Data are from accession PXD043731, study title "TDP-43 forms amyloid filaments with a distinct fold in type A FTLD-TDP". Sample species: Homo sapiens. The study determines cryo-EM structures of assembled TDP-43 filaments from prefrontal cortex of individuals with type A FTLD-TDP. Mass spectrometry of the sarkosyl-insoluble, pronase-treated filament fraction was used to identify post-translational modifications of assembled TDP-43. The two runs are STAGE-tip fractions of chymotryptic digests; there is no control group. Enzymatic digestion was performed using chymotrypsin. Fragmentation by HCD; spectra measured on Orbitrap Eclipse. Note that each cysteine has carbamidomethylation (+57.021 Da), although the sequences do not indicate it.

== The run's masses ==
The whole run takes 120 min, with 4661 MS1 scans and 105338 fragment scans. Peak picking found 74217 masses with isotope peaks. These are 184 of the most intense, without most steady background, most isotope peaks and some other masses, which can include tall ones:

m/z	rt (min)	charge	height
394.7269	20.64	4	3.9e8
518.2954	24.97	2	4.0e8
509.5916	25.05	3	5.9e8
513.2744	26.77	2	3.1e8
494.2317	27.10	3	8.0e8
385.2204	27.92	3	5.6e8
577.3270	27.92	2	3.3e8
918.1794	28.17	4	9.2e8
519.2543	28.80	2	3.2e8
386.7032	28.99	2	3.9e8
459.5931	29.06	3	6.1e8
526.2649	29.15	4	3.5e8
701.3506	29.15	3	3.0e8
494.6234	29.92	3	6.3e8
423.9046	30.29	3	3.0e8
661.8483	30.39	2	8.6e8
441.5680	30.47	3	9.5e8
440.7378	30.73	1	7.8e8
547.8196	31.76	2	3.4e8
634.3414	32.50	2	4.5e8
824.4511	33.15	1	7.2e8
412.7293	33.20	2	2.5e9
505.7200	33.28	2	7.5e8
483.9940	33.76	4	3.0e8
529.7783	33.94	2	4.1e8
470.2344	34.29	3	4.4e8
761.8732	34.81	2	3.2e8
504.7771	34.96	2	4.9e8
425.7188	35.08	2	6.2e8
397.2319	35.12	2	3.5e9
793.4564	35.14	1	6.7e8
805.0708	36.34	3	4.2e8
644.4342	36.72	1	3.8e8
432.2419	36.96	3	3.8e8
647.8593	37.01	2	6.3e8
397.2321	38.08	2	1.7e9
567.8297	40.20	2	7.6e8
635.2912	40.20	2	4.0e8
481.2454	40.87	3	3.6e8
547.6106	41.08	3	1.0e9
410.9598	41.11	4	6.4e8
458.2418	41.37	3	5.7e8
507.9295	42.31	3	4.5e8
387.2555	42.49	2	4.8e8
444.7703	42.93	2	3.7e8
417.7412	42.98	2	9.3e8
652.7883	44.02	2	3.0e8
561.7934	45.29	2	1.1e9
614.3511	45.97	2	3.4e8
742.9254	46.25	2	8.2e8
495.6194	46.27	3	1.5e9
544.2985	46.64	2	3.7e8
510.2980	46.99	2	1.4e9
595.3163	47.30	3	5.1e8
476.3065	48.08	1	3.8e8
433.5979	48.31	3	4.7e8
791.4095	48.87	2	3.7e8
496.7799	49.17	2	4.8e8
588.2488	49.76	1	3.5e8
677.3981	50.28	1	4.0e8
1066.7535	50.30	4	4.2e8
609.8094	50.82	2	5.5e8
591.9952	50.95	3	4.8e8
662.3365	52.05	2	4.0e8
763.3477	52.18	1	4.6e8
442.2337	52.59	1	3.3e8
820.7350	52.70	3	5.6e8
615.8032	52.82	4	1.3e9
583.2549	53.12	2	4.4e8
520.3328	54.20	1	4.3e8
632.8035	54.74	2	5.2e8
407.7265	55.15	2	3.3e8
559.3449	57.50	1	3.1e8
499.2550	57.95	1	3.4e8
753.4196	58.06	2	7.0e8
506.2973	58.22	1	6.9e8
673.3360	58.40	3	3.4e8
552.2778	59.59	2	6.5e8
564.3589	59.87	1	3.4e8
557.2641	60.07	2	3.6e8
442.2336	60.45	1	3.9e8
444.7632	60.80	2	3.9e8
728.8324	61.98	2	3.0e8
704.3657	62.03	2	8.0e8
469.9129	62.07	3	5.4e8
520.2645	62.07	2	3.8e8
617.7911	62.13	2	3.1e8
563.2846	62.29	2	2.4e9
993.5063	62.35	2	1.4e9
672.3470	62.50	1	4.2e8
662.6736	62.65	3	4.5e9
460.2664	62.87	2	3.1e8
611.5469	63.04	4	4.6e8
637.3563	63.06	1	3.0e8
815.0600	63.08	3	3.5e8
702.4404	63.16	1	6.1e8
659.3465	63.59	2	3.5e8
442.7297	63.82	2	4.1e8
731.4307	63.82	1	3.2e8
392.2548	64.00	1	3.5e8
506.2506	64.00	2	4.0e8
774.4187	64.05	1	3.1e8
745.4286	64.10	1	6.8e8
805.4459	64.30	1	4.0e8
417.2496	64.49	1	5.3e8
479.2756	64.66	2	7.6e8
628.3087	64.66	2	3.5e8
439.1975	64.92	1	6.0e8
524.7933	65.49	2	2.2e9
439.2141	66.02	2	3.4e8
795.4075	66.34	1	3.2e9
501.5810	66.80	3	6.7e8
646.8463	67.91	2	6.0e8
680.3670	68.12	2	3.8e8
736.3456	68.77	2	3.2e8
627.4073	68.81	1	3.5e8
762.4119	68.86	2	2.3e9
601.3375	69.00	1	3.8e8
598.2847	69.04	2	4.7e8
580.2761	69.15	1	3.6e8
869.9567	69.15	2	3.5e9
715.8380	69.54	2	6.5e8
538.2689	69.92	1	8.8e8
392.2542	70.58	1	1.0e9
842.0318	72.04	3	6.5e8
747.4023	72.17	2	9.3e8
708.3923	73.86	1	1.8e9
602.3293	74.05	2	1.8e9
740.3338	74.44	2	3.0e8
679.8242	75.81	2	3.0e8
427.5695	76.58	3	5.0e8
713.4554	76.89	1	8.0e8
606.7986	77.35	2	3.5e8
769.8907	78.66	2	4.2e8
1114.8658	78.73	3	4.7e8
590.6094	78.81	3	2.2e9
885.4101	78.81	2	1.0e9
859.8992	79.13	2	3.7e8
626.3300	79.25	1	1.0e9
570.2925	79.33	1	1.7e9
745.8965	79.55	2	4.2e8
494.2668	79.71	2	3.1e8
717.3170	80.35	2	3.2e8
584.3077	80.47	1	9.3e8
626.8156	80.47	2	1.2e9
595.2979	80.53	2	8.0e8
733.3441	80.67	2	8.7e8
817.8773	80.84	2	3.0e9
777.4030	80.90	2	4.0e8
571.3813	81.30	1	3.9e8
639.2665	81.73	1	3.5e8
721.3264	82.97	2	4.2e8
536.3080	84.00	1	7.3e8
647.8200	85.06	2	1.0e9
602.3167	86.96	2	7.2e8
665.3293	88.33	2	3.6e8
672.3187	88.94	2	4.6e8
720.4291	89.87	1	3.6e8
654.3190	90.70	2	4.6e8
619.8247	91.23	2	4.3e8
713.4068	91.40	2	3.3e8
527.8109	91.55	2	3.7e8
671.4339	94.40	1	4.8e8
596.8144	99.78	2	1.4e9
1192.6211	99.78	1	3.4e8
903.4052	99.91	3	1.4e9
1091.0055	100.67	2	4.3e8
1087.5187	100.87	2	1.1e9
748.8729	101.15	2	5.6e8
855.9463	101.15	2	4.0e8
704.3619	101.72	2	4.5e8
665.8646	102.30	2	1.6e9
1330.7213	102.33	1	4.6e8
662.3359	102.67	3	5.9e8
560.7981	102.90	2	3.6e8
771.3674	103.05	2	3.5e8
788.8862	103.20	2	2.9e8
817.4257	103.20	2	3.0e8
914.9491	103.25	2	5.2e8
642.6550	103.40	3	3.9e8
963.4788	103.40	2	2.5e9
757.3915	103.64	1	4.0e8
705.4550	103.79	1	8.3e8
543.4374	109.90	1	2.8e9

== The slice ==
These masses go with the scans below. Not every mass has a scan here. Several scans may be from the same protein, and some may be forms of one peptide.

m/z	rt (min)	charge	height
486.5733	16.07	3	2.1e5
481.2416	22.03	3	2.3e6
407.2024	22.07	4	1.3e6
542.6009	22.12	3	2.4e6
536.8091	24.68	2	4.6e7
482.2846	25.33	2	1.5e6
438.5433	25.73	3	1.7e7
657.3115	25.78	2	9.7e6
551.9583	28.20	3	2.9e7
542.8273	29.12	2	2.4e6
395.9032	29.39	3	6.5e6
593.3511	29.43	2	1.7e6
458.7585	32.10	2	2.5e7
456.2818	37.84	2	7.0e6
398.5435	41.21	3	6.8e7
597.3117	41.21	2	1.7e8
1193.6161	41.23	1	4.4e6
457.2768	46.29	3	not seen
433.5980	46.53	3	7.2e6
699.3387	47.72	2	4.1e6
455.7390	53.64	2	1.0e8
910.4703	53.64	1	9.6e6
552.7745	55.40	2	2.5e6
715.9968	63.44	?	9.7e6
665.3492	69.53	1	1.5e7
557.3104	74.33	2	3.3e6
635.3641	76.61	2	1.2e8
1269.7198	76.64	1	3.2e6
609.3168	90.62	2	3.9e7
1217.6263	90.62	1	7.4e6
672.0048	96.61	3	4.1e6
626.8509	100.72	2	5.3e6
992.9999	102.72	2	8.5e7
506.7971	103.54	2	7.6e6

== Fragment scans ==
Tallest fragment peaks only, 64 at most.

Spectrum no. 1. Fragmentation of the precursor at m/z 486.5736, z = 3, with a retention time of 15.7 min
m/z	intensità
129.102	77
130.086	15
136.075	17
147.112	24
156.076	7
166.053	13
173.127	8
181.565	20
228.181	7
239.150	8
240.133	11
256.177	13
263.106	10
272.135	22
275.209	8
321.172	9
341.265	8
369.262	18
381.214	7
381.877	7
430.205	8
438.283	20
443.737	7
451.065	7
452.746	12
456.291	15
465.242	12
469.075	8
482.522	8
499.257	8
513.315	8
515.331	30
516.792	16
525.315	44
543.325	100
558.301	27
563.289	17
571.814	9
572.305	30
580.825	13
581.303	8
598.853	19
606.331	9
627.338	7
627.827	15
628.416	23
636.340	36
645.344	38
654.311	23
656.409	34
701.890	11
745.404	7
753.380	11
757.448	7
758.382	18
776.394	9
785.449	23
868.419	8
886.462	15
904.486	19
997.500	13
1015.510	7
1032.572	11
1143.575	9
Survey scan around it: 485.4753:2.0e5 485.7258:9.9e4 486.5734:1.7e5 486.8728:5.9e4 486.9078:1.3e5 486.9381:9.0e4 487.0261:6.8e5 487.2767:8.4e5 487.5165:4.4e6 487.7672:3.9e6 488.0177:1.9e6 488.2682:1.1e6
Top candidate: RDGTKM(+15.99)VSADAYK
How sure: good, 90%
Source protein: 2',3'-cyclic-nucleotide 3'-phosphodiesterase (CNP, P09543)
Assigned peaks:
mz,ion
129.102,y1-H2O
558.301,b5
147.112,y1
654.311,y6
272.135,b2
136.075,Y immonium
130.086,y1-NH3
465.242,p-CH4SO+++
753.380,y7
430.205,b4
156.076,b3-H2O++
381.214,y3

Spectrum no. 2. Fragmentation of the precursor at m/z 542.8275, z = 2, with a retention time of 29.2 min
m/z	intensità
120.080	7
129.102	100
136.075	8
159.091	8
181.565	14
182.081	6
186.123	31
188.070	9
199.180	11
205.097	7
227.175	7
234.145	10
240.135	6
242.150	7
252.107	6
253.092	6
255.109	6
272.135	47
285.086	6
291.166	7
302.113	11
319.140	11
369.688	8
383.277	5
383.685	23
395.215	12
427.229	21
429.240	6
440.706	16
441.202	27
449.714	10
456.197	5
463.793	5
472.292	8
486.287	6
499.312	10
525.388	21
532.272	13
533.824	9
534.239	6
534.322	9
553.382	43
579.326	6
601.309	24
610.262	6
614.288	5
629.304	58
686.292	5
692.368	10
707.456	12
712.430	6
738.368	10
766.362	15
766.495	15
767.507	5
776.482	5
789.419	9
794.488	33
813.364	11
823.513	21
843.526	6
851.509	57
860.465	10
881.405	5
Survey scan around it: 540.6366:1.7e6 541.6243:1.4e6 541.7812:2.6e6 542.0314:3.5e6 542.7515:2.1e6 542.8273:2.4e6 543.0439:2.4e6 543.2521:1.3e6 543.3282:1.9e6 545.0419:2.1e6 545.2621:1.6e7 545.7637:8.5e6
Top candidate: ILRGLPGSGKS
How sure: firm, 99%
Source protein: 2',3'-cyclic-nucleotide 3'-phosphodiesterase (CNP, P09543) (or a close relative)
Assigned peaks:
mz,ion
851.509,b9
553.382,b5
794.488,b8
525.388,a5
427.229,int(PGSGK)
823.513,a9
766.495,a8
532.272,y6
707.456,b7
199.180,a2
234.145,y2
534.322,p-H2O++ 13C
533.824,p-H2O++
291.166,y3
227.175,b2
486.287,y10++
383.277,b3
776.482,b8-H2O

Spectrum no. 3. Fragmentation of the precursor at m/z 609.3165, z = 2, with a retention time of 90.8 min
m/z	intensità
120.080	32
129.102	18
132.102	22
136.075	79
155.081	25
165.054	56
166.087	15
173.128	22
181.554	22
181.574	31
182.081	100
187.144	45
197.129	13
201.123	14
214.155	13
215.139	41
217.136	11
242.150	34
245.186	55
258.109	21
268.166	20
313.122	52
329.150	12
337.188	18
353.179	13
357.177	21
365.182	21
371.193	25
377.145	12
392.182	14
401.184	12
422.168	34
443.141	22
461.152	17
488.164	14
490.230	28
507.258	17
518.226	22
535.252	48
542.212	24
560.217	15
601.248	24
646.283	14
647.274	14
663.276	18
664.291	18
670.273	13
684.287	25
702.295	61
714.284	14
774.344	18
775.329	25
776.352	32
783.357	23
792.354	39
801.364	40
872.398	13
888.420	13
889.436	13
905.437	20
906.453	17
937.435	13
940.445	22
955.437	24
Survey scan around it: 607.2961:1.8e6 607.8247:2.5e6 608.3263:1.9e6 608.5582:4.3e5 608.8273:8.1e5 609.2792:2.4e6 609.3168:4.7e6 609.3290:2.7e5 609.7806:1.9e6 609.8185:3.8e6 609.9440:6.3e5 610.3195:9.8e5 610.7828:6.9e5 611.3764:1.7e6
Top candidate: LQDEDTVATLL
How sure: firm, 99%
Source protein: 2',3'-cyclic-nucleotide 3'-phosphodiesterase (CNP, P09543)
Assigned peaks:
mz,ion
702.295,b6
245.186,y2
801.364,b7
242.150,b2
684.287,b6-H2O
955.437,b9-H2O
601.248,b5
783.357,b7-H2O
132.102,y1
357.177,b3
461.152,int(DEDT)
488.164,int(QDED)
872.398,b8
214.155,a2

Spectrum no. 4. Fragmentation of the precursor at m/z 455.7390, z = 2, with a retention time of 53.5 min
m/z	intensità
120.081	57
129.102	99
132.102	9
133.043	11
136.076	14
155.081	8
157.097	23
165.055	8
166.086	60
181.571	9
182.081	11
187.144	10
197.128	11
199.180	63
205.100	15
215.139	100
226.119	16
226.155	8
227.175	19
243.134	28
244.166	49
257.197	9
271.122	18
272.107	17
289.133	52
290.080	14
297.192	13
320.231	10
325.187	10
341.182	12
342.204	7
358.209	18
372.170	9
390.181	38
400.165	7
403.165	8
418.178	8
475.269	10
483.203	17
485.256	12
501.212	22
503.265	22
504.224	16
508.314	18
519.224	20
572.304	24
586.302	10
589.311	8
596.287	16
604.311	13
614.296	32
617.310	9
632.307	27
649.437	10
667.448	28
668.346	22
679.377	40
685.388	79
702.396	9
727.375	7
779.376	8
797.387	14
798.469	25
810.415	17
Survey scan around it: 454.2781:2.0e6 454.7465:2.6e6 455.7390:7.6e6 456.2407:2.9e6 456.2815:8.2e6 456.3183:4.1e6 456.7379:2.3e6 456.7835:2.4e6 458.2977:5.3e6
Top candidate: LECKTLF
How sure: firm, 99%
Source protein: 2',3'-cyclic-nucleotide 3'-phosphodiesterase (CNP, P09543)
Assigned peaks:
mz,ion
215.139,a2
166.086,y1
120.081,F immonium
390.181,int(CKT)
614.296,b5-H2O
243.134,b2
632.307,b5
668.346,y5
503.265,int(CKTL)
519.224,int(ECKT)
508.314,y4
797.387,y6
604.311,a5
133.043,C(cam) immonium
372.170,int(CKT-H2O)
403.165,b3
779.376,y6-H2O
418.178,int(ECK)
400.165,int(ECK-H2O)
727.375,b6-H2O

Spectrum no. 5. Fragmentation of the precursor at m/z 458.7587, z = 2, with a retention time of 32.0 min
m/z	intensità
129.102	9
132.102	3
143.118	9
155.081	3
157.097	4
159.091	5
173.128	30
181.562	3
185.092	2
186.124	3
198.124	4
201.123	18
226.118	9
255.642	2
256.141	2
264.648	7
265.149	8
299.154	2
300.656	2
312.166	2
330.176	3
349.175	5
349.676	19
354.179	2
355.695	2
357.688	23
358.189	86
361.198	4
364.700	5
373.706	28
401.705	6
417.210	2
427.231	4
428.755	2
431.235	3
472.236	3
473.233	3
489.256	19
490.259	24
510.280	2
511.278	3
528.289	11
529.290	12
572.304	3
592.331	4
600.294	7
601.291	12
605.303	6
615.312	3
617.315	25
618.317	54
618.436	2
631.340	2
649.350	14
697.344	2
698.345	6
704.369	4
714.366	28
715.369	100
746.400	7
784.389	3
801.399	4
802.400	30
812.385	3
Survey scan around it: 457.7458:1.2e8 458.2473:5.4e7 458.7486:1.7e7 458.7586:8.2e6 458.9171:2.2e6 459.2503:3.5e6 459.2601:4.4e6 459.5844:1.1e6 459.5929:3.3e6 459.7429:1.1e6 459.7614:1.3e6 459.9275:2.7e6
Top candidate: GLPGSGKSTL
How sure: fair, 80%
Source protein: 2',3'-cyclic-nucleotide 3'-phosphodiesterase (CNP, P09543), if the peptide is right
Assigned peaks:
mz,ion
373.706,y8++
649.350,y7
143.118,a2
746.400,y8
364.700,y8-H2O++
592.331,y6
132.102,y1
631.340,y7-H2O

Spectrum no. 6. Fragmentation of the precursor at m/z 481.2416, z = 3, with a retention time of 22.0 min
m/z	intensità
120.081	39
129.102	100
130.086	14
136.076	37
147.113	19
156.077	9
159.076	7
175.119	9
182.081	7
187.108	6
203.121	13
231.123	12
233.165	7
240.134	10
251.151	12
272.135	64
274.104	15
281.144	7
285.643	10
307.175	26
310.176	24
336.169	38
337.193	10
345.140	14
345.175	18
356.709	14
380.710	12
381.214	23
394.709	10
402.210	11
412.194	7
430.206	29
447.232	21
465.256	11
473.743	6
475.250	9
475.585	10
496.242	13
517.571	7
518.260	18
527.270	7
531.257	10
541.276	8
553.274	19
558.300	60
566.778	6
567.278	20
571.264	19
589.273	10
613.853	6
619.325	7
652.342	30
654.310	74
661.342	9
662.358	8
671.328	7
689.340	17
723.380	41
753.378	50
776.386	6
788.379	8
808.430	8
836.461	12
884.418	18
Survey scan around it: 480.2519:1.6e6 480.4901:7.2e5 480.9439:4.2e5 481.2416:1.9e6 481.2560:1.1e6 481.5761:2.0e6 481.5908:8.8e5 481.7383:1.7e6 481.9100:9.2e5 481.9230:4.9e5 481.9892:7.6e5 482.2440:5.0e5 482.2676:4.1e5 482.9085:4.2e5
Against scan 1, this peptide measures about 16.00 Da lighter. Shared peaks include that scan's b2, b4, b5, y1, y3, y6 and y7.
Top candidate: RDGTKMVSADAYK
How sure: firm, 99%
Source protein: 2',3'-cyclic-nucleotide 3'-phosphodiesterase (CNP, P09543)
Assigned peaks:
mz,ion
129.102,y1-H2O
654.310,y6
272.135,b2
558.300,b5
753.378,y7
336.169,b6-H2O++
136.076,Y immonium
430.206,b4
310.176,y2
381.214,y3
567.278,y5
147.113,y1
345.175,b6++
884.418,y8
689.340,b6
274.104,int(DGT)
130.086,y1-NH3
345.140,int(SADA)
496.242,y4
402.210,a4
394.709,b7++
531.257,b10++
156.077,b3-H2O++
661.342,a6
541.276,b5-NH3
159.076,int(GT)
671.328,b6-H2O
412.194,b4-H2O
473.743,b9++
566.778,b11++
187.108,int(VS)

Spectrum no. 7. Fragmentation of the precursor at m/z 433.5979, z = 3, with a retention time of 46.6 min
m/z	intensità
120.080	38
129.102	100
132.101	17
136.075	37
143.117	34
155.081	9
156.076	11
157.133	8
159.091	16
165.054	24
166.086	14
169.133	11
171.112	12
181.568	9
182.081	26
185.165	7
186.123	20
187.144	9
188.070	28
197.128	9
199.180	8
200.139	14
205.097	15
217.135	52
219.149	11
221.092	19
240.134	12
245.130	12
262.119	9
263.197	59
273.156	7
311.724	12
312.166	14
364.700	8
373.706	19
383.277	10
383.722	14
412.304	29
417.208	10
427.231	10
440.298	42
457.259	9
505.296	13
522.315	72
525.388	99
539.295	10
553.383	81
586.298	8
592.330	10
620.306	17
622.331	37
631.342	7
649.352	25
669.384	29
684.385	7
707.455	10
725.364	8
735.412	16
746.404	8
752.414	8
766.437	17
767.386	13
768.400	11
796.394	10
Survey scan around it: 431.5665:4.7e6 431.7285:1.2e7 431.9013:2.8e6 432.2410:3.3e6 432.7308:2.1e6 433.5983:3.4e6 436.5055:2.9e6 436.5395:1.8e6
Compared with scan 2, the neutral mass is about 214.13 Da heavier. The peaks in common include scan 2's b3, b5 and b7. Shifted by that mass: that scan's y3 to 505.296 (y5 here), y6 to 746.404 (y8 here).
Top candidate: ILRGLPGSGKSTL
How sure: firm, 99%
Source protein: 2',3'-cyclic-nucleotide 3'-phosphodiesterase (CNP, P09543)
Assigned peaks:
mz,ion
525.388,a5
553.383,b5
440.298,b4
412.304,a4
649.352,y7
373.706,y8++
132.101,y1
505.296,y5
592.330,y6
383.277,b3
707.455,b7
199.180,a2
746.404,y8
364.700,y8-H2O++
631.342,y7-H2O

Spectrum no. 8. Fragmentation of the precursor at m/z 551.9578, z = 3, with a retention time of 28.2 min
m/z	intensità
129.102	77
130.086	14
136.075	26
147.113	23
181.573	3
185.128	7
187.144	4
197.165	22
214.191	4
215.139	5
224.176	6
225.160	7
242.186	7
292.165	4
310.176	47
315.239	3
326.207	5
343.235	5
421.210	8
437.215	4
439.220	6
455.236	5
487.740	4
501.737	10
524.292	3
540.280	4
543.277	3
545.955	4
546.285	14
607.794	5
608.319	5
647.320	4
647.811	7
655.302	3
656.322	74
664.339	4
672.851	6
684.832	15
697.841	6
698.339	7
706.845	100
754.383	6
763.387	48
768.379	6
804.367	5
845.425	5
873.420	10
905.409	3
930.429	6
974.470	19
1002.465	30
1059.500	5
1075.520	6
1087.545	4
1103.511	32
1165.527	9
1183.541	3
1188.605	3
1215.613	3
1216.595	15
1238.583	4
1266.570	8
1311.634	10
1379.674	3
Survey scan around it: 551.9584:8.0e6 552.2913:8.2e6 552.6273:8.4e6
Top candidate: KITPGARGAFSEEYK
How sure: firm, 99%
Source protein: 2',3'-cyclic-nucleotide 3'-phosphodiesterase (CNP, P09543)
Assigned peaks:
mz,ion
706.845,y13++
129.102,y1-H2O
656.322,y12++
763.387,y14++
310.176,y2
136.075,Y immonium
147.113,y1
546.285,p-NH3+++
130.086,y1-NH3
1311.634,y12
421.210,y3-H2O
225.160,b2-NH3
698.339,y13-H2O++ 13C
647.811,y12-NH3++
242.186,b2
697.841,y13-H2O++
672.851,b13++
754.383,b14++
439.220,y3
224.176,b2-H2O
930.429,y8
343.235,b3
326.207,b3-NH3
607.794,y11++
215.139,int(IT)
187.144,int(IT-CO)
214.191,a2
292.165,y2-H2O
545.955,p-H2O+++
647.320,y12-H2O++
664.339,b13-NH3++
315.239,a3

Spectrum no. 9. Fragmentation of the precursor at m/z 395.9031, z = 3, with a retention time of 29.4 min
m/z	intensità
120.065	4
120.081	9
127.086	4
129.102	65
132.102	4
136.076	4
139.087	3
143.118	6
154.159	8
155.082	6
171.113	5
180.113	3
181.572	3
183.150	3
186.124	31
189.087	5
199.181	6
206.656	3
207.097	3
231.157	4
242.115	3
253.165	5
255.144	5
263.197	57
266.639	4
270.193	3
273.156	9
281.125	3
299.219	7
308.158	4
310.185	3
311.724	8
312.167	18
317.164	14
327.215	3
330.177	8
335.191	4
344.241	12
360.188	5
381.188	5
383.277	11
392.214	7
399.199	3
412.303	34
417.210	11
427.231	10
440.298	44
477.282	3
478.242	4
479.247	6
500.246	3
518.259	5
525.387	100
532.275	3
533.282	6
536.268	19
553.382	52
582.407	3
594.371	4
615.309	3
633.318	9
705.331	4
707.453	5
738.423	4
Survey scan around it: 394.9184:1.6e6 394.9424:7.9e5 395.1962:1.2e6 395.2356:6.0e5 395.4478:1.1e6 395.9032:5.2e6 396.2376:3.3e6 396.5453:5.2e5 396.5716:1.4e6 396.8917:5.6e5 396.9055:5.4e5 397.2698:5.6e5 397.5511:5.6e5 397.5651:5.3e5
Relative to scan 2, the neutral mass is about 101.05 Da heavier. Shared peaks include scan 2's b3, b5 and b7. Moved by the same mass: that scan's y2 to 335.191 (y3 here), y3 to 392.214 (y4 here), y6 to 633.318 (y7 here).
Top candidate: ILRGLPGSGKST
How sure: firm, 98%
Source protein: 2',3'-cyclic-nucleotide 3'-phosphodiesterase (CNP, P09543)
Assigned peaks:
mz,ion
525.387,a5
553.382,b5
440.298,b4
412.303,a4
536.268,y6
317.164,y7++
383.277,b3
427.231,int(PGSGK)
633.318,y7
273.156,int(SGK)
330.177,int(GSGK)
392.214,y4
199.181,a2
479.247,y5
518.259,y6-H2O
255.144,int(SGK-H2O)
360.188,int(SGKS)
189.087,y2-H2O
707.453,b7
120.065,y1
308.158,y7-H2O++
335.191,y3
207.097,y2
327.215,int(LRG)
242.115,int(PGS)
615.309,y7-H2O

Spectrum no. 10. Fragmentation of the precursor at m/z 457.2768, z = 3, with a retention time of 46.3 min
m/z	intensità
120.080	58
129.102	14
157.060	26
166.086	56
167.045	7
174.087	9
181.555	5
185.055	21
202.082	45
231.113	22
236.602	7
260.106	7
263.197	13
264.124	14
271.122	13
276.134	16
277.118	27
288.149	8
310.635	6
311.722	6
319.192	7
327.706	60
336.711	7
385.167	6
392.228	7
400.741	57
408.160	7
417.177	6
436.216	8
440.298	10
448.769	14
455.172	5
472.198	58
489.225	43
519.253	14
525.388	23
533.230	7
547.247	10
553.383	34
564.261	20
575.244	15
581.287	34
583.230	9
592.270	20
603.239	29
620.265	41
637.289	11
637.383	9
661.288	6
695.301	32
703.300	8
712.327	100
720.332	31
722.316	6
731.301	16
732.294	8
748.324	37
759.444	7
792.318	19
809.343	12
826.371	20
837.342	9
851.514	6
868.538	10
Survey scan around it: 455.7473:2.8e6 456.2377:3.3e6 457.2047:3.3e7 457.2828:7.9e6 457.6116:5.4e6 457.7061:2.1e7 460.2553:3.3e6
Top candidate: ILRGLPGSGKSTLA
How sure: speculative, 30%
Source protein: 2',3'-cyclic-nucleotide 3'-phosphodiesterase (CNP, P09543), if the peptide is right
Assigned peaks:
mz,ion
553.383,b5
525.388,a5
440.298,b4
851.514,b9

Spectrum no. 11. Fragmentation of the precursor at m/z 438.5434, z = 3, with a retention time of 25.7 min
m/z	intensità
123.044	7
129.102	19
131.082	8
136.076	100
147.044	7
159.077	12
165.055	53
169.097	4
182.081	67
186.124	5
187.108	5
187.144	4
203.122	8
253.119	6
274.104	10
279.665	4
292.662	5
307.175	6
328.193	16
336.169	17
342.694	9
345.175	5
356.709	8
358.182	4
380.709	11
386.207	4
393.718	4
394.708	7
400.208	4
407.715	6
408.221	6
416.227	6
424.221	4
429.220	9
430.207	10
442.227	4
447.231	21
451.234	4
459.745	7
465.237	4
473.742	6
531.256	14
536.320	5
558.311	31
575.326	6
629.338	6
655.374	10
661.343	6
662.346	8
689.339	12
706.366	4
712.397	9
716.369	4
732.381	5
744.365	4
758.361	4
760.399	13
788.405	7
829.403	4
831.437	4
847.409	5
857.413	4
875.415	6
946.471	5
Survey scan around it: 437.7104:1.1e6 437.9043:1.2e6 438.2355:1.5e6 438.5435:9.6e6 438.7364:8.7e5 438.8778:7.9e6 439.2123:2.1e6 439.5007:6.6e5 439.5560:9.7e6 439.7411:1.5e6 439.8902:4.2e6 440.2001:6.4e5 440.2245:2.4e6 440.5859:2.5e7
Compared with scan 6, the neutral mass is about 128.09 Da lighter. The peaks in common include that scan's b4, b6, b6++, b7++, b9++ and b10++. Moved by the same mass: scan 6's y2 to 182.081 (y1 here), y3 to 253.119 (y2 here).
Top candidate: RDGTKMVSADAY
How sure: firm, 99%
Source protein: 2',3'-cyclic-nucleotide 3'-phosphodiesterase (CNP, P09543)
Assigned peaks:
mz,ion
136.076,Y immonium
182.081,y1
336.169,b6-H2O++
531.256,b10++
689.339,b6
159.077,int(GT)
430.207,b4
274.104,int(DGT)
429.220,b8-H2O++
131.082,int(GT-CO)
394.708,b7++
788.405,b7
253.119,y2
473.742,b9++
661.343,a6
345.175,b6++
187.108,int(VS)
946.471,b9
169.097,int(VS-H2O)

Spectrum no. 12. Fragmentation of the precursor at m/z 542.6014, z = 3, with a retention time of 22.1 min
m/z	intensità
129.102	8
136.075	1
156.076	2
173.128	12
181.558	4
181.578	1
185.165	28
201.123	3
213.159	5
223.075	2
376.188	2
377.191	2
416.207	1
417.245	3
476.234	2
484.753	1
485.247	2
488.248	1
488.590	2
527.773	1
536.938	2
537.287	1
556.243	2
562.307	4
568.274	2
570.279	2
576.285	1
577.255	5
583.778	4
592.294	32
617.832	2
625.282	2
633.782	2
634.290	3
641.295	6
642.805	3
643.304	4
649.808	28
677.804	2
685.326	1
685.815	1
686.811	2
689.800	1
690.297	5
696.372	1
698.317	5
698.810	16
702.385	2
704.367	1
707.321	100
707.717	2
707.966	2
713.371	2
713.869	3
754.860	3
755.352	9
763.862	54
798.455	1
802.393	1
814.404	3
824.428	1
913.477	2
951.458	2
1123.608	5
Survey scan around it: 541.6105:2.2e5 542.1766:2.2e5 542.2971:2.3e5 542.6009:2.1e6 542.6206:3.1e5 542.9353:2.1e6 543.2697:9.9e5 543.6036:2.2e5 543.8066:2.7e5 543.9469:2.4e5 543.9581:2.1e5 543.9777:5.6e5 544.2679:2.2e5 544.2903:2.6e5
Top candidate: VLDDTNHERERLE
How sure: firm, 99%
Source protein: 2',3'-cyclic-nucleotide 3'-phosphodiesterase (CNP, P09543)
Assigned peaks:
mz,ion
707.321,y11++
763.862,y12++
592.294,y9++
649.808,y10++
185.165,a2
698.810,y11-NH3++
755.352,y12-NH3++
641.295,y10-NH3++
213.159,b2
698.317,y11-H2O++
583.778,y9-NH3++
814.404,y6-NH3
754.860,y12-H2O++
417.245,y3
702.385,y5
951.458,y7-NH3
476.234,y7-NH3++
484.753,y7++

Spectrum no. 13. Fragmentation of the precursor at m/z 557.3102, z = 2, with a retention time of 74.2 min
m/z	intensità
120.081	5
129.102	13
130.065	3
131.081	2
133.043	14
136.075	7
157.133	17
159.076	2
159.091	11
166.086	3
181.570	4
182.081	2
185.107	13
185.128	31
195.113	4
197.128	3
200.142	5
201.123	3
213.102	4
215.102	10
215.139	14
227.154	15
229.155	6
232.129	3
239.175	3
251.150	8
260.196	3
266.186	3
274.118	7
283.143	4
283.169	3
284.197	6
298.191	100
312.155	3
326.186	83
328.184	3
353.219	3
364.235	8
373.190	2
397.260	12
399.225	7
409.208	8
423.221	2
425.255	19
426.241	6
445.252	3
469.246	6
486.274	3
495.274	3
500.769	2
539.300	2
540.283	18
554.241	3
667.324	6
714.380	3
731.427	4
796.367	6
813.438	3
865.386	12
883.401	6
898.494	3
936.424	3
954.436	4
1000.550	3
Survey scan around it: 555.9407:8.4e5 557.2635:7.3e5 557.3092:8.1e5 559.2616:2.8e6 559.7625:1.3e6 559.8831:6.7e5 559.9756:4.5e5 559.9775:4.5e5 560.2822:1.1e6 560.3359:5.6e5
Top candidate: (-17.03)-QLSADDLKKL
How sure: good, 90%
Source protein: 2',3'-cyclic-nucleotide 3'-phosphodiesterase (CNP, P09543)
Assigned peaks:
mz,ion
731.427,y6
197.128,a2
445.252,y8++
312.155,b3
260.196,y2

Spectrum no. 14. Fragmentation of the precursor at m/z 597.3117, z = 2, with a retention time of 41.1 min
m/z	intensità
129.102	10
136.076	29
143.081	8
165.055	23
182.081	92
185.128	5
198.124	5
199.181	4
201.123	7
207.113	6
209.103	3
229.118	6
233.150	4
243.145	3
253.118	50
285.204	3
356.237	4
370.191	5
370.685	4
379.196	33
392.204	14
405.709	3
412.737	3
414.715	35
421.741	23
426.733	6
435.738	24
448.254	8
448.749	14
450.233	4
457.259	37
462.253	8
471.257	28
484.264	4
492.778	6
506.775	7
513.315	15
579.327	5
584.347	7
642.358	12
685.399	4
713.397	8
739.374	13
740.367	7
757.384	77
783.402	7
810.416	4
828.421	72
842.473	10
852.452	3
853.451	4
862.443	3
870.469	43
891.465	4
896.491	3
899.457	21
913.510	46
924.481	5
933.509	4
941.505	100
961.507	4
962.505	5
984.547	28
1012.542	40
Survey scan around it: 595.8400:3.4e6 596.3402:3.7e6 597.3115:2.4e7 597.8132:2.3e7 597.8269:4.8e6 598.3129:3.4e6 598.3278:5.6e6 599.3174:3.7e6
Top candidate: KRLDEDLAAY
How sure: firm, 99%
Source protein: 2',3'-cyclic-nucleotide 3'-phosphodiesterase (CNP, P09543)
Assigned peaks:
mz,ion
941.505,b8
182.081,y1
757.384,b6
253.118,y2
913.510,a8
870.469,b7
1012.542,b9
379.196,b6++
136.076,Y immonium
984.547,a9
471.257,b8++
435.738,b7++
513.315,b4
739.374,b6-H2O
642.358,b5
842.473,a7
143.081,int(AA)
462.253,b8-H2O++
506.775,b9++
201.123,int(LD-CO)
426.733,b7-H2O++
229.118,int(LD)
185.128,int(LA)
370.191,b6-H2O++
924.481,b8-NH3
370.685,b6-NH3++
285.204,b2
852.452,b7-H2O

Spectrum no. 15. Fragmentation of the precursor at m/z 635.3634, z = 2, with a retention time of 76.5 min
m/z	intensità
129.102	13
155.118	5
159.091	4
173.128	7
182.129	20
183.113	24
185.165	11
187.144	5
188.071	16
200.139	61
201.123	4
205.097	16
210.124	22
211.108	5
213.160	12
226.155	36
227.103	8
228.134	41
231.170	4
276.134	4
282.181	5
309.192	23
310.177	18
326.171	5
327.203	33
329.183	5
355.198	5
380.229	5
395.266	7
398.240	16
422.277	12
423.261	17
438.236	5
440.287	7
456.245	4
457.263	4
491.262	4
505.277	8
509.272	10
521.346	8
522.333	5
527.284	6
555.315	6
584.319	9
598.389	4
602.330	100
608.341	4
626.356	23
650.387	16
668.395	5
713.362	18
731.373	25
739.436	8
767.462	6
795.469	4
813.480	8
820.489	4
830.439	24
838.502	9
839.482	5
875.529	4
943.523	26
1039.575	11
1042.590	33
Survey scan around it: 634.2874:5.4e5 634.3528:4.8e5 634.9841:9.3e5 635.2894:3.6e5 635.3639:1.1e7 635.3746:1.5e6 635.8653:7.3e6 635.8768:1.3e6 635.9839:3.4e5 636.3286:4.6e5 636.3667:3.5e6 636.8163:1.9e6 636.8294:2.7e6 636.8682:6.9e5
Top candidate: QVVLVEPKTAW
How sure: firm, 99%
Source protein: 2',3'-cyclic-nucleotide 3'-phosphodiesterase (CNP, P09543)
Assigned peaks:
mz,ion
602.330,y5
200.139,a2
228.134,b2
226.155,int(PK)
1042.590,y9
327.203,b3
943.523,y8
731.373,y6
830.439,y7
309.192,b3-H2O
626.356,p-H2O++
210.124,b2-H2O
310.177,b3-NH3
713.362,y6-H2O
423.261,b4-NH3
205.097,y1
398.240,int(PKTA)
650.387,b6-H2O
422.277,b4-H2O
213.160,int(VL)
185.165,int(VL-CO)
584.319,y5-H2O
505.277,y4
227.103,int(EP)
521.346,b5-H2O
440.287,b4
668.395,b6
326.171,int(VEP)
211.108,b2-NH3
355.198,int(EPK)
522.333,b5-NH3
276.134,y2
159.091,W immonium
456.245,int(EPKT)
875.529,b8-H2O
Probably mixed in: SLGKVINTPEVL/2 at m/z 635.37, with b2 201.123, y2 231.170, y4 457.263, b6 598.389, b8 813.480, b10 1039.575

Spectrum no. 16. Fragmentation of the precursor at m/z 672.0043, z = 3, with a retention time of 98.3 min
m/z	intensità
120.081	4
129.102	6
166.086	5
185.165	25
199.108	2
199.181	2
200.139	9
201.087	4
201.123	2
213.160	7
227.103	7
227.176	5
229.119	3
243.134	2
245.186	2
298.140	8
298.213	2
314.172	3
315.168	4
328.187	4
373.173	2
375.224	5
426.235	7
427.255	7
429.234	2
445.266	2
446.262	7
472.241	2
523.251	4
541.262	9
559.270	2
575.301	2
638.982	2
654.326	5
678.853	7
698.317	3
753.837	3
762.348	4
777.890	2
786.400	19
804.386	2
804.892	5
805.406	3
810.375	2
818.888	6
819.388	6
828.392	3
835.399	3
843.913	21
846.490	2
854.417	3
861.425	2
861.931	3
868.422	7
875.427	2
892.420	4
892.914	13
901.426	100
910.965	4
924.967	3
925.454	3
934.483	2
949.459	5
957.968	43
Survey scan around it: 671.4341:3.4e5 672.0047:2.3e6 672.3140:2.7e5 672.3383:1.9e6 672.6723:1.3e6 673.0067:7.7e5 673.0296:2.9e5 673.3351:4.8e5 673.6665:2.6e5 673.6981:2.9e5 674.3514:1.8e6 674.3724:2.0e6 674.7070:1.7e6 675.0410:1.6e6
Relative to scan 12, this peptide measures about 388.21 Da heavier. The peaks in common include that scan's b2. Moved by the same mass, divided by the ion's charge: scan 12's y7++ to 678.853 (y10++ here), y9++ to 786.400 (y12++ here), y10++ to 843.913 (y13++ here), y11++ to 901.426 (y14++ here), y12++ to 957.968 (y15++ here).
Top candidate: VLDDTNHERERLEQLF
How sure: firm, 99%
Source protein: 2',3'-cyclic-nucleotide 3'-phosphodiesterase (CNP, P09543)
Assigned peaks:
mz,ion
901.426,y14++
957.968,y15++
185.165,a2
843.913,y13++
786.400,y12++
892.914,y14-NH3++
868.422,b14++
213.160,b2
678.853,y10++
949.459,y15-NH3++
166.086,y1
120.081,F immonium
328.187,b3
892.420,y14-H2O++
229.119,int(LD)
835.399,y13-NH3++
924.967,b15++
804.386,b13++
243.134,int(LE)
201.123,int(LD-CO)
777.890,y12-NH3++
638.982,y15+++

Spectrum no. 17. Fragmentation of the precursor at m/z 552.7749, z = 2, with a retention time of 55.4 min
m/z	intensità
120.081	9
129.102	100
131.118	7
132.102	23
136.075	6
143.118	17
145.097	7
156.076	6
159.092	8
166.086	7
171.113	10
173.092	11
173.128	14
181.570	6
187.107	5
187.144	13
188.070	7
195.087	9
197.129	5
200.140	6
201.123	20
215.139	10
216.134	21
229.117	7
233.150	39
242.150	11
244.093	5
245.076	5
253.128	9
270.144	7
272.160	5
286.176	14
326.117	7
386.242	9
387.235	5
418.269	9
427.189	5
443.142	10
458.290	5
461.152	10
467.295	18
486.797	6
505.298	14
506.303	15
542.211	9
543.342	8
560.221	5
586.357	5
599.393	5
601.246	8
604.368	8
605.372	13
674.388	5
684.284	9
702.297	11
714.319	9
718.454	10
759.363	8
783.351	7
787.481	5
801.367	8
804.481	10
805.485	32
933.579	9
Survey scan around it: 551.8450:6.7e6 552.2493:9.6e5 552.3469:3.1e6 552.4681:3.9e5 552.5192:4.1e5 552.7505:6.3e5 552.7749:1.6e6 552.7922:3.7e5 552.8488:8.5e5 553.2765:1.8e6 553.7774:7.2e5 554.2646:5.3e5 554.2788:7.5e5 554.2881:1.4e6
Relative to scan 3, this peptide measures about 113.08 Da lighter. Recurring here: scan 3's b2, b5, b6, b7 and y1.
Top candidate: LQDEDTVATL
How sure: firm, 99%
Source protein: 2',3'-cyclic-nucleotide 3'-phosphodiesterase (CNP, P09543)
Assigned peaks:
mz,ion
233.150,y2
132.102,y1
286.176,y3-H2O
242.150,b2
702.297,b6
215.139,y2-H2O
684.284,b6-H2O
801.367,b7
601.246,b5
783.351,b7-H2O
Probably mixed in: GLKSLVSKGTL/2 at m/z 551.85, with b2 171.113, b4 386.242, y4 418.269, y5 505.298, y6 604.368, y8 804.481

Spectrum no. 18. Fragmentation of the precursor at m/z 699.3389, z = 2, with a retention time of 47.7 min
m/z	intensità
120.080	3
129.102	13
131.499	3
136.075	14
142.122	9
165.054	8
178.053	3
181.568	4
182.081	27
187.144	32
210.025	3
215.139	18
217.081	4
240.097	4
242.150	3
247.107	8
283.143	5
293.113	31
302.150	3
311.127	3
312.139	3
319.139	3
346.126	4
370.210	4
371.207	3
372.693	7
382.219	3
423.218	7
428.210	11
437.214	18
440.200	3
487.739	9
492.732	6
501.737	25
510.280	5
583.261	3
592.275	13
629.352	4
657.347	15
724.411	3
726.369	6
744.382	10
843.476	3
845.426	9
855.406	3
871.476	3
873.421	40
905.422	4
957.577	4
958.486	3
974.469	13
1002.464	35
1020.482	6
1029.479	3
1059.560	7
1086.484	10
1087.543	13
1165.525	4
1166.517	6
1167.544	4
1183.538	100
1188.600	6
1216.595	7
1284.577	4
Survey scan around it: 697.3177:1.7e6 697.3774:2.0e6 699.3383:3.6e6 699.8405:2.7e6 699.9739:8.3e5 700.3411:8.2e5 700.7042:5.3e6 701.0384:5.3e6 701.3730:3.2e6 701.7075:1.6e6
Top candidate: ITPGARGAFSEEY
How sure: firm, 99%
Source protein: 2',3'-cyclic-nucleotide 3'-phosphodiesterase (CNP, P09543)
Assigned peaks:
mz,ion
1183.538,y11
187.144,a2
293.113,y2-H2O
182.081,y1
215.139,b2
136.075,Y immonium
592.275,y11++
1087.543,b11
1086.484,y10
1216.595,b12
1059.560,a11
1188.600,a12
1166.517,y11-NH3
510.280,int(PGARGA)
217.081,int(SE)
346.126,int(SEE)
1165.525,y11-H2O
1284.577,y12
871.476,b9
120.080,F immonium
311.127,y2
382.219,int(PGAR)
724.411,b8
583.261,y11-H2O++

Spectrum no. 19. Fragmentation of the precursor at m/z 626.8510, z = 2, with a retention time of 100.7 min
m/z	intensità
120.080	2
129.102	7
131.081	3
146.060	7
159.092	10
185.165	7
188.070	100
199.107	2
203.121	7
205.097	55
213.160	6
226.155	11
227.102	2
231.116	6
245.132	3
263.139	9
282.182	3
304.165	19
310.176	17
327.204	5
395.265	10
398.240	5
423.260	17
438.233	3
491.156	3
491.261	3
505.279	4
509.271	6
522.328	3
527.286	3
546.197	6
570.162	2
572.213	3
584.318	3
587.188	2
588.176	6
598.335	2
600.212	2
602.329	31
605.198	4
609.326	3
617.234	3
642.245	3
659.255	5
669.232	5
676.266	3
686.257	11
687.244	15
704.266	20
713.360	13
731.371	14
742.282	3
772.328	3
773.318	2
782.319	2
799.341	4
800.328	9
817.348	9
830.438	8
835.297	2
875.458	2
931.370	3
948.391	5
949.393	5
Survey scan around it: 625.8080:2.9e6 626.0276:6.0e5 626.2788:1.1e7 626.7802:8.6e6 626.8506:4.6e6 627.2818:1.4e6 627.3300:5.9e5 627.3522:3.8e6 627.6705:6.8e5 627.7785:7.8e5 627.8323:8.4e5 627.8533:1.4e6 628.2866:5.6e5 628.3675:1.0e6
Relative to scan 15, this peptide measures about 17.02 Da lighter. Recurring here: that scan's y1, y4, y5, y6 and y7. Moved by the same mass: that scan's b3 to 310.176, b4 to 423.260.
Top candidate: (-17.03)-QVVLVEPKTAW
How sure: firm, 99%
Source protein: 2',3'-cyclic-nucleotide 3'-phosphodiesterase (CNP, P09543)
Assigned peaks:
mz,ion
205.097,y1
602.329,y5
310.176,b3
423.260,b4
731.371,y6
713.360,y6-H2O
395.265,a4
159.092,W immonium
830.438,y7
398.240,int(PKTA)
327.204,int(PKT)
505.279,y4
282.182,a3
584.318,y5-H2O
522.328,b5
Probably mixed in: SAGCDNVIMVW/2 at m/z 626.28, with y2 304.165, b5 491.156, b6 605.198, b7 704.266, b8 817.348, b9 948.391

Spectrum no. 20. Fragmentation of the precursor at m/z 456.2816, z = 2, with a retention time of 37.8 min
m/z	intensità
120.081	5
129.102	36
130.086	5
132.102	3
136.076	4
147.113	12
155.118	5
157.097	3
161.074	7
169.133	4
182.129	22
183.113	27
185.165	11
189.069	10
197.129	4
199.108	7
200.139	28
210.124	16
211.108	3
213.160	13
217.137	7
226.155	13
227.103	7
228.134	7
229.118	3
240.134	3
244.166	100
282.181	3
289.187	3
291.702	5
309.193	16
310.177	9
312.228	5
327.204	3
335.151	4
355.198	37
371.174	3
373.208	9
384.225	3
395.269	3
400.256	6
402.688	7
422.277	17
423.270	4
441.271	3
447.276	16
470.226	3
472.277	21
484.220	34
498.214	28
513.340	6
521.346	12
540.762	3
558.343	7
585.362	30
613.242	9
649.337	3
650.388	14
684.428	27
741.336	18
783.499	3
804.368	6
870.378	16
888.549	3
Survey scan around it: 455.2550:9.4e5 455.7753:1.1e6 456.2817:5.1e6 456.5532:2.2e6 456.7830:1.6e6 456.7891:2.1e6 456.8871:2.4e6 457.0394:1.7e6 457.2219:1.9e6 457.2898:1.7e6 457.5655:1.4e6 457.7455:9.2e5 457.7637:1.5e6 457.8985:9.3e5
Relative to scan 15, this peptide measures about 358.16 Da lighter. Shared peaks include scan 15's b2 and b3. Moved by the same mass: scan 15's y4 to 147.113 (y1 here), y5 to 244.166 (y2 here), y6 to 373.208 (y3 here), y7 to 472.277 (y4 here), y8 to 585.362 (y5 here).
Top candidate: QVVLVEPK
How sure: firm, 99%
Source protein: 2',3'-cyclic-nucleotide 3'-phosphodiesterase (CNP, P09543)
Assigned peaks:
mz,ion
244.166,y2
355.198,y3-H2O
129.102,y1-H2O
585.362,y5
200.139,a2
684.428,y6
472.277,y4
422.277,b4-H2O
210.124,b2-H2O
309.193,b3-H2O
447.276,p-H2O++
650.388,b6-H2O
226.155,y2-H2O
213.160,int(VL)
147.113,y1
521.346,b5-H2O
185.165,int(VL-CO)
310.177,b3-NH3
373.208,y3
199.108,int(EP-CO)
228.134,b2
227.103,int(EP)
312.228,int(VVL)
130.086,y1-NH3
327.204,b3
441.271,int(VLVE)
783.499,y7
229.118,int(VE)
211.108,b2-NH3

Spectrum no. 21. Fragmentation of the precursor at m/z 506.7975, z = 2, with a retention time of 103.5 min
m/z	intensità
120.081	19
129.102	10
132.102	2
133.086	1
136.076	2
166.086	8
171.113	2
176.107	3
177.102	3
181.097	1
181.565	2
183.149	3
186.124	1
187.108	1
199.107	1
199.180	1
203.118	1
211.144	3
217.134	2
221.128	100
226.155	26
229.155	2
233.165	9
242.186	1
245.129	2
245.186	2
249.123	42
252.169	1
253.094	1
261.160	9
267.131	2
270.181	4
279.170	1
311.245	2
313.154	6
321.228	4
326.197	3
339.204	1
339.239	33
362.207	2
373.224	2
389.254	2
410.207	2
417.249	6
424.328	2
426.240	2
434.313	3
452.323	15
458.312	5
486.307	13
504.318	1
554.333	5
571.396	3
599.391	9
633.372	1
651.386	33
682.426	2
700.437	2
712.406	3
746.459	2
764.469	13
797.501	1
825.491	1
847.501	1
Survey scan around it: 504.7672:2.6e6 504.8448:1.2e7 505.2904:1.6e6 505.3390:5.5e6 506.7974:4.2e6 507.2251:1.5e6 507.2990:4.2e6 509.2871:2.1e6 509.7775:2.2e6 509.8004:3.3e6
Top candidate: TFLPKIFF
How sure: firm, 99%
Source protein: 2',3'-cyclic-nucleotide 3'-phosphodiesterase (CNP, P09543)
Assigned peaks:
mz,ion
221.128,a2
249.123,b2
651.386,y5
339.239,int(LPK)
226.155,int(PK)
120.081,F immonium
452.323,int(LPKI)
764.469,y6
486.307,int(FLPK)
233.165,int(FL-CO)
261.160,int(FL)
166.086,y1
313.154,y2
554.333,y4
211.144,int(LP)
326.197,y5++
183.149,int(LP-CO)
700.437,b6
389.254,int(KIF)
682.426,b6-H2O
426.240,y3
362.207,b3
242.186,int(KI)
847.501,b7

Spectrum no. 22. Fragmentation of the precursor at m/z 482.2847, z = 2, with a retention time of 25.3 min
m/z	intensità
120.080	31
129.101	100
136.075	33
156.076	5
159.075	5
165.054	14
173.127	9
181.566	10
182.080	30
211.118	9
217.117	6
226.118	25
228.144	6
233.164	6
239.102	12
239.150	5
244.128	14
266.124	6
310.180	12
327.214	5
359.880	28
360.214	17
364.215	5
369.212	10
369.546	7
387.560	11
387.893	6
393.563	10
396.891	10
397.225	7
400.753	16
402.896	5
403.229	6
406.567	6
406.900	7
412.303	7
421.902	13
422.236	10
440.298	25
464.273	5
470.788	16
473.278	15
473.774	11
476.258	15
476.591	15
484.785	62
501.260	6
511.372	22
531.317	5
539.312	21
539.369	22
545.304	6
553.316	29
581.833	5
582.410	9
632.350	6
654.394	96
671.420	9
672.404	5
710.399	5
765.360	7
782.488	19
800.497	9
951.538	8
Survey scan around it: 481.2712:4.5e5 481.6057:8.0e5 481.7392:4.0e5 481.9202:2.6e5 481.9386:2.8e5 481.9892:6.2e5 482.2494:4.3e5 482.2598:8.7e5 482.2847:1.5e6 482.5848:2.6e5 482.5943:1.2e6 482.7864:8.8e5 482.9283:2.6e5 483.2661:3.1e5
Top candidate: ARVIVDKY
How sure: firm, 99%
Source protein: 2',3'-cyclic-nucleotide 3'-phosphodiesterase (CNP, P09543)
Assigned peaks:
mz,ion
654.394,b6
136.075,Y immonium
182.080,y1
440.298,b4
511.372,a5
539.369,b5
782.488,b7
473.278,p-H2O++
310.180,y2
473.774,p-NH3++
211.118,b2-NH3
412.303,a4
228.144,b2
327.214,b3

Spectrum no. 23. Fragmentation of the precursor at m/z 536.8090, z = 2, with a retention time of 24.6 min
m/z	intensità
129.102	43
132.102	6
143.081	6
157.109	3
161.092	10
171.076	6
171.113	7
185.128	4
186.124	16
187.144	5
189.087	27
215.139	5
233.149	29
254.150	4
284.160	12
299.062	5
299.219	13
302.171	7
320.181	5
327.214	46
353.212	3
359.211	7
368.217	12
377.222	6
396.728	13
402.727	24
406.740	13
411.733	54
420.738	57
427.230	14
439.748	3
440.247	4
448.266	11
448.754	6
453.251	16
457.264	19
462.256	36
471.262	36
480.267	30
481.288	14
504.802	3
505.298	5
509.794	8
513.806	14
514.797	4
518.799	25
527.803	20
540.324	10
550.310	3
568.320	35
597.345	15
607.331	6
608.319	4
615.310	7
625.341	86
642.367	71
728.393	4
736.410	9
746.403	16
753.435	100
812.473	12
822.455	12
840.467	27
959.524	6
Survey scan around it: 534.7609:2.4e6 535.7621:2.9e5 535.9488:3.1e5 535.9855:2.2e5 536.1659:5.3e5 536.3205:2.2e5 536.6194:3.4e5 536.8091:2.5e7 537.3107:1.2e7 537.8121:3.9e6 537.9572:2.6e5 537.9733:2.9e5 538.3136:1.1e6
Relative to scan 7, this peptide measures about 226.17 Da lighter. The peaks in common include that scan's y1, y5 and y8. Moved by the same mass: that scan's b5 to 327.214 (b3 here), b7 to 481.288 (b5 here).
Top candidate: RGLPGSGKSTL
How sure: firm, 99%
Source protein: 2',3'-cyclic-nucleotide 3'-phosphodiesterase (CNP, P09543)
Assigned peaks:
mz,ion
753.435,b8
625.341,b7
420.738,b9++
411.733,b9-H2O++
327.214,b3
462.256,b10-H2O++
471.262,b10++
568.320,b6
233.149,y2
189.087,int(ST)
840.467,b9
527.803,p-H2O++
746.403,y8
186.124,int(GK)
597.345,a7
481.288,b5
427.230,int(PGSGK)
299.219,a3
812.473,a9
368.217,b8-H2O++
822.455,b9-H2O
161.092,int(ST-CO)
540.324,a6
736.410,b8-NH3
302.171,y3-H2O
171.113,int(GL)
377.222,b8++
132.102,y1
171.076,int(ST-H2O)
607.331,b7-H2O
320.181,y3
215.139,y2-H2O
505.298,y5
728.393,y8-H2O
608.319,b7-NH3
550.310,b6-H2O

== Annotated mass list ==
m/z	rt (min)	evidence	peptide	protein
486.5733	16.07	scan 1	RDGTKM(+15.99)VSADAYK	CNP
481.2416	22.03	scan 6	RDGTKMVSADAYK	CNP
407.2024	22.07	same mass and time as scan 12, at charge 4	VLDDTNHERERLE	CNP
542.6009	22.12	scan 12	VLDDTNHERERLE	CNP
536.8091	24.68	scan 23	RGLPGSGKSTL	CNP
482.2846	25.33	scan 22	ARVIVDKY	CNP
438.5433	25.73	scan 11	RDGTKMVSADAY	CNP
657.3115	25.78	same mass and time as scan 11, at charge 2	RDGTKMVSADAY	CNP
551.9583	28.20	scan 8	KITPGARGAFSEEYK	CNP
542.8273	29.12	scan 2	ILRGLPGSGKS	CNP (or a close relative)
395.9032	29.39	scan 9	ILRGLPGSGKST	CNP
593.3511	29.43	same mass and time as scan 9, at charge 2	ILRGLPGSGKST	CNP
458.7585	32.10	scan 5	GLPGSGKSTL (uncertain)	CNP, if the peptide is right
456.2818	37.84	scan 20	QVVLVEPK	CNP
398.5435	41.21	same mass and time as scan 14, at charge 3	KRLDEDLAAY	CNP
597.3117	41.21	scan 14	KRLDEDLAAY	CNP
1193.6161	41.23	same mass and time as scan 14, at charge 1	KRLDEDLAAY	CNP
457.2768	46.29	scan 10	ILRGLPGSGKSTLA (only a guess)	CNP, if the peptide is right
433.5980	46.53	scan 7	ILRGLPGSGKSTL	CNP
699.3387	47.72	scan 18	ITPGARGAFSEEY	CNP
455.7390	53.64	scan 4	LECKTLF	CNP
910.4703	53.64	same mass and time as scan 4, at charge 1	LECKTLF	CNP
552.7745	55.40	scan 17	LQDEDTVATL	CNP
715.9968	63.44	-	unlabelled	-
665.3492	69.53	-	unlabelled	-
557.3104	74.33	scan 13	(-17.03)-QLSADDLKKL	CNP
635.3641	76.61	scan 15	QVVLVEPKTAW	CNP
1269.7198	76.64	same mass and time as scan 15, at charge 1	QVVLVEPKTAW	CNP
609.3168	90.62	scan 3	LQDEDTVATLL	CNP
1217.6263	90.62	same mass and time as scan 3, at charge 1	LQDEDTVATLL	CNP
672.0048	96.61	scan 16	VLDDTNHERERLEQLF	CNP
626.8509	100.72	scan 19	(-17.03)-QVVLVEPKTAW	CNP
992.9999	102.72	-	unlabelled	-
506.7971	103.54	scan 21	TFLPKIFF	CNP

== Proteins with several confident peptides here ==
- Scans 1, 2, 3, 4, 6, 7, 8, 9, 11, 12, 13, 14, 15, 16, 17, 18, 19, 20, 21, 22 and 23: 19 peptides of 2',3'-cyclic-nucleotide 3'-phosphodiesterase (CNP, P09543). These scans cover residues 11-18, 37-110, 120-135, 144-154 and 168-177 of its 421 residues. 1 of the peptides could also come from a close relative. Scans 5 and 10 may belong here too.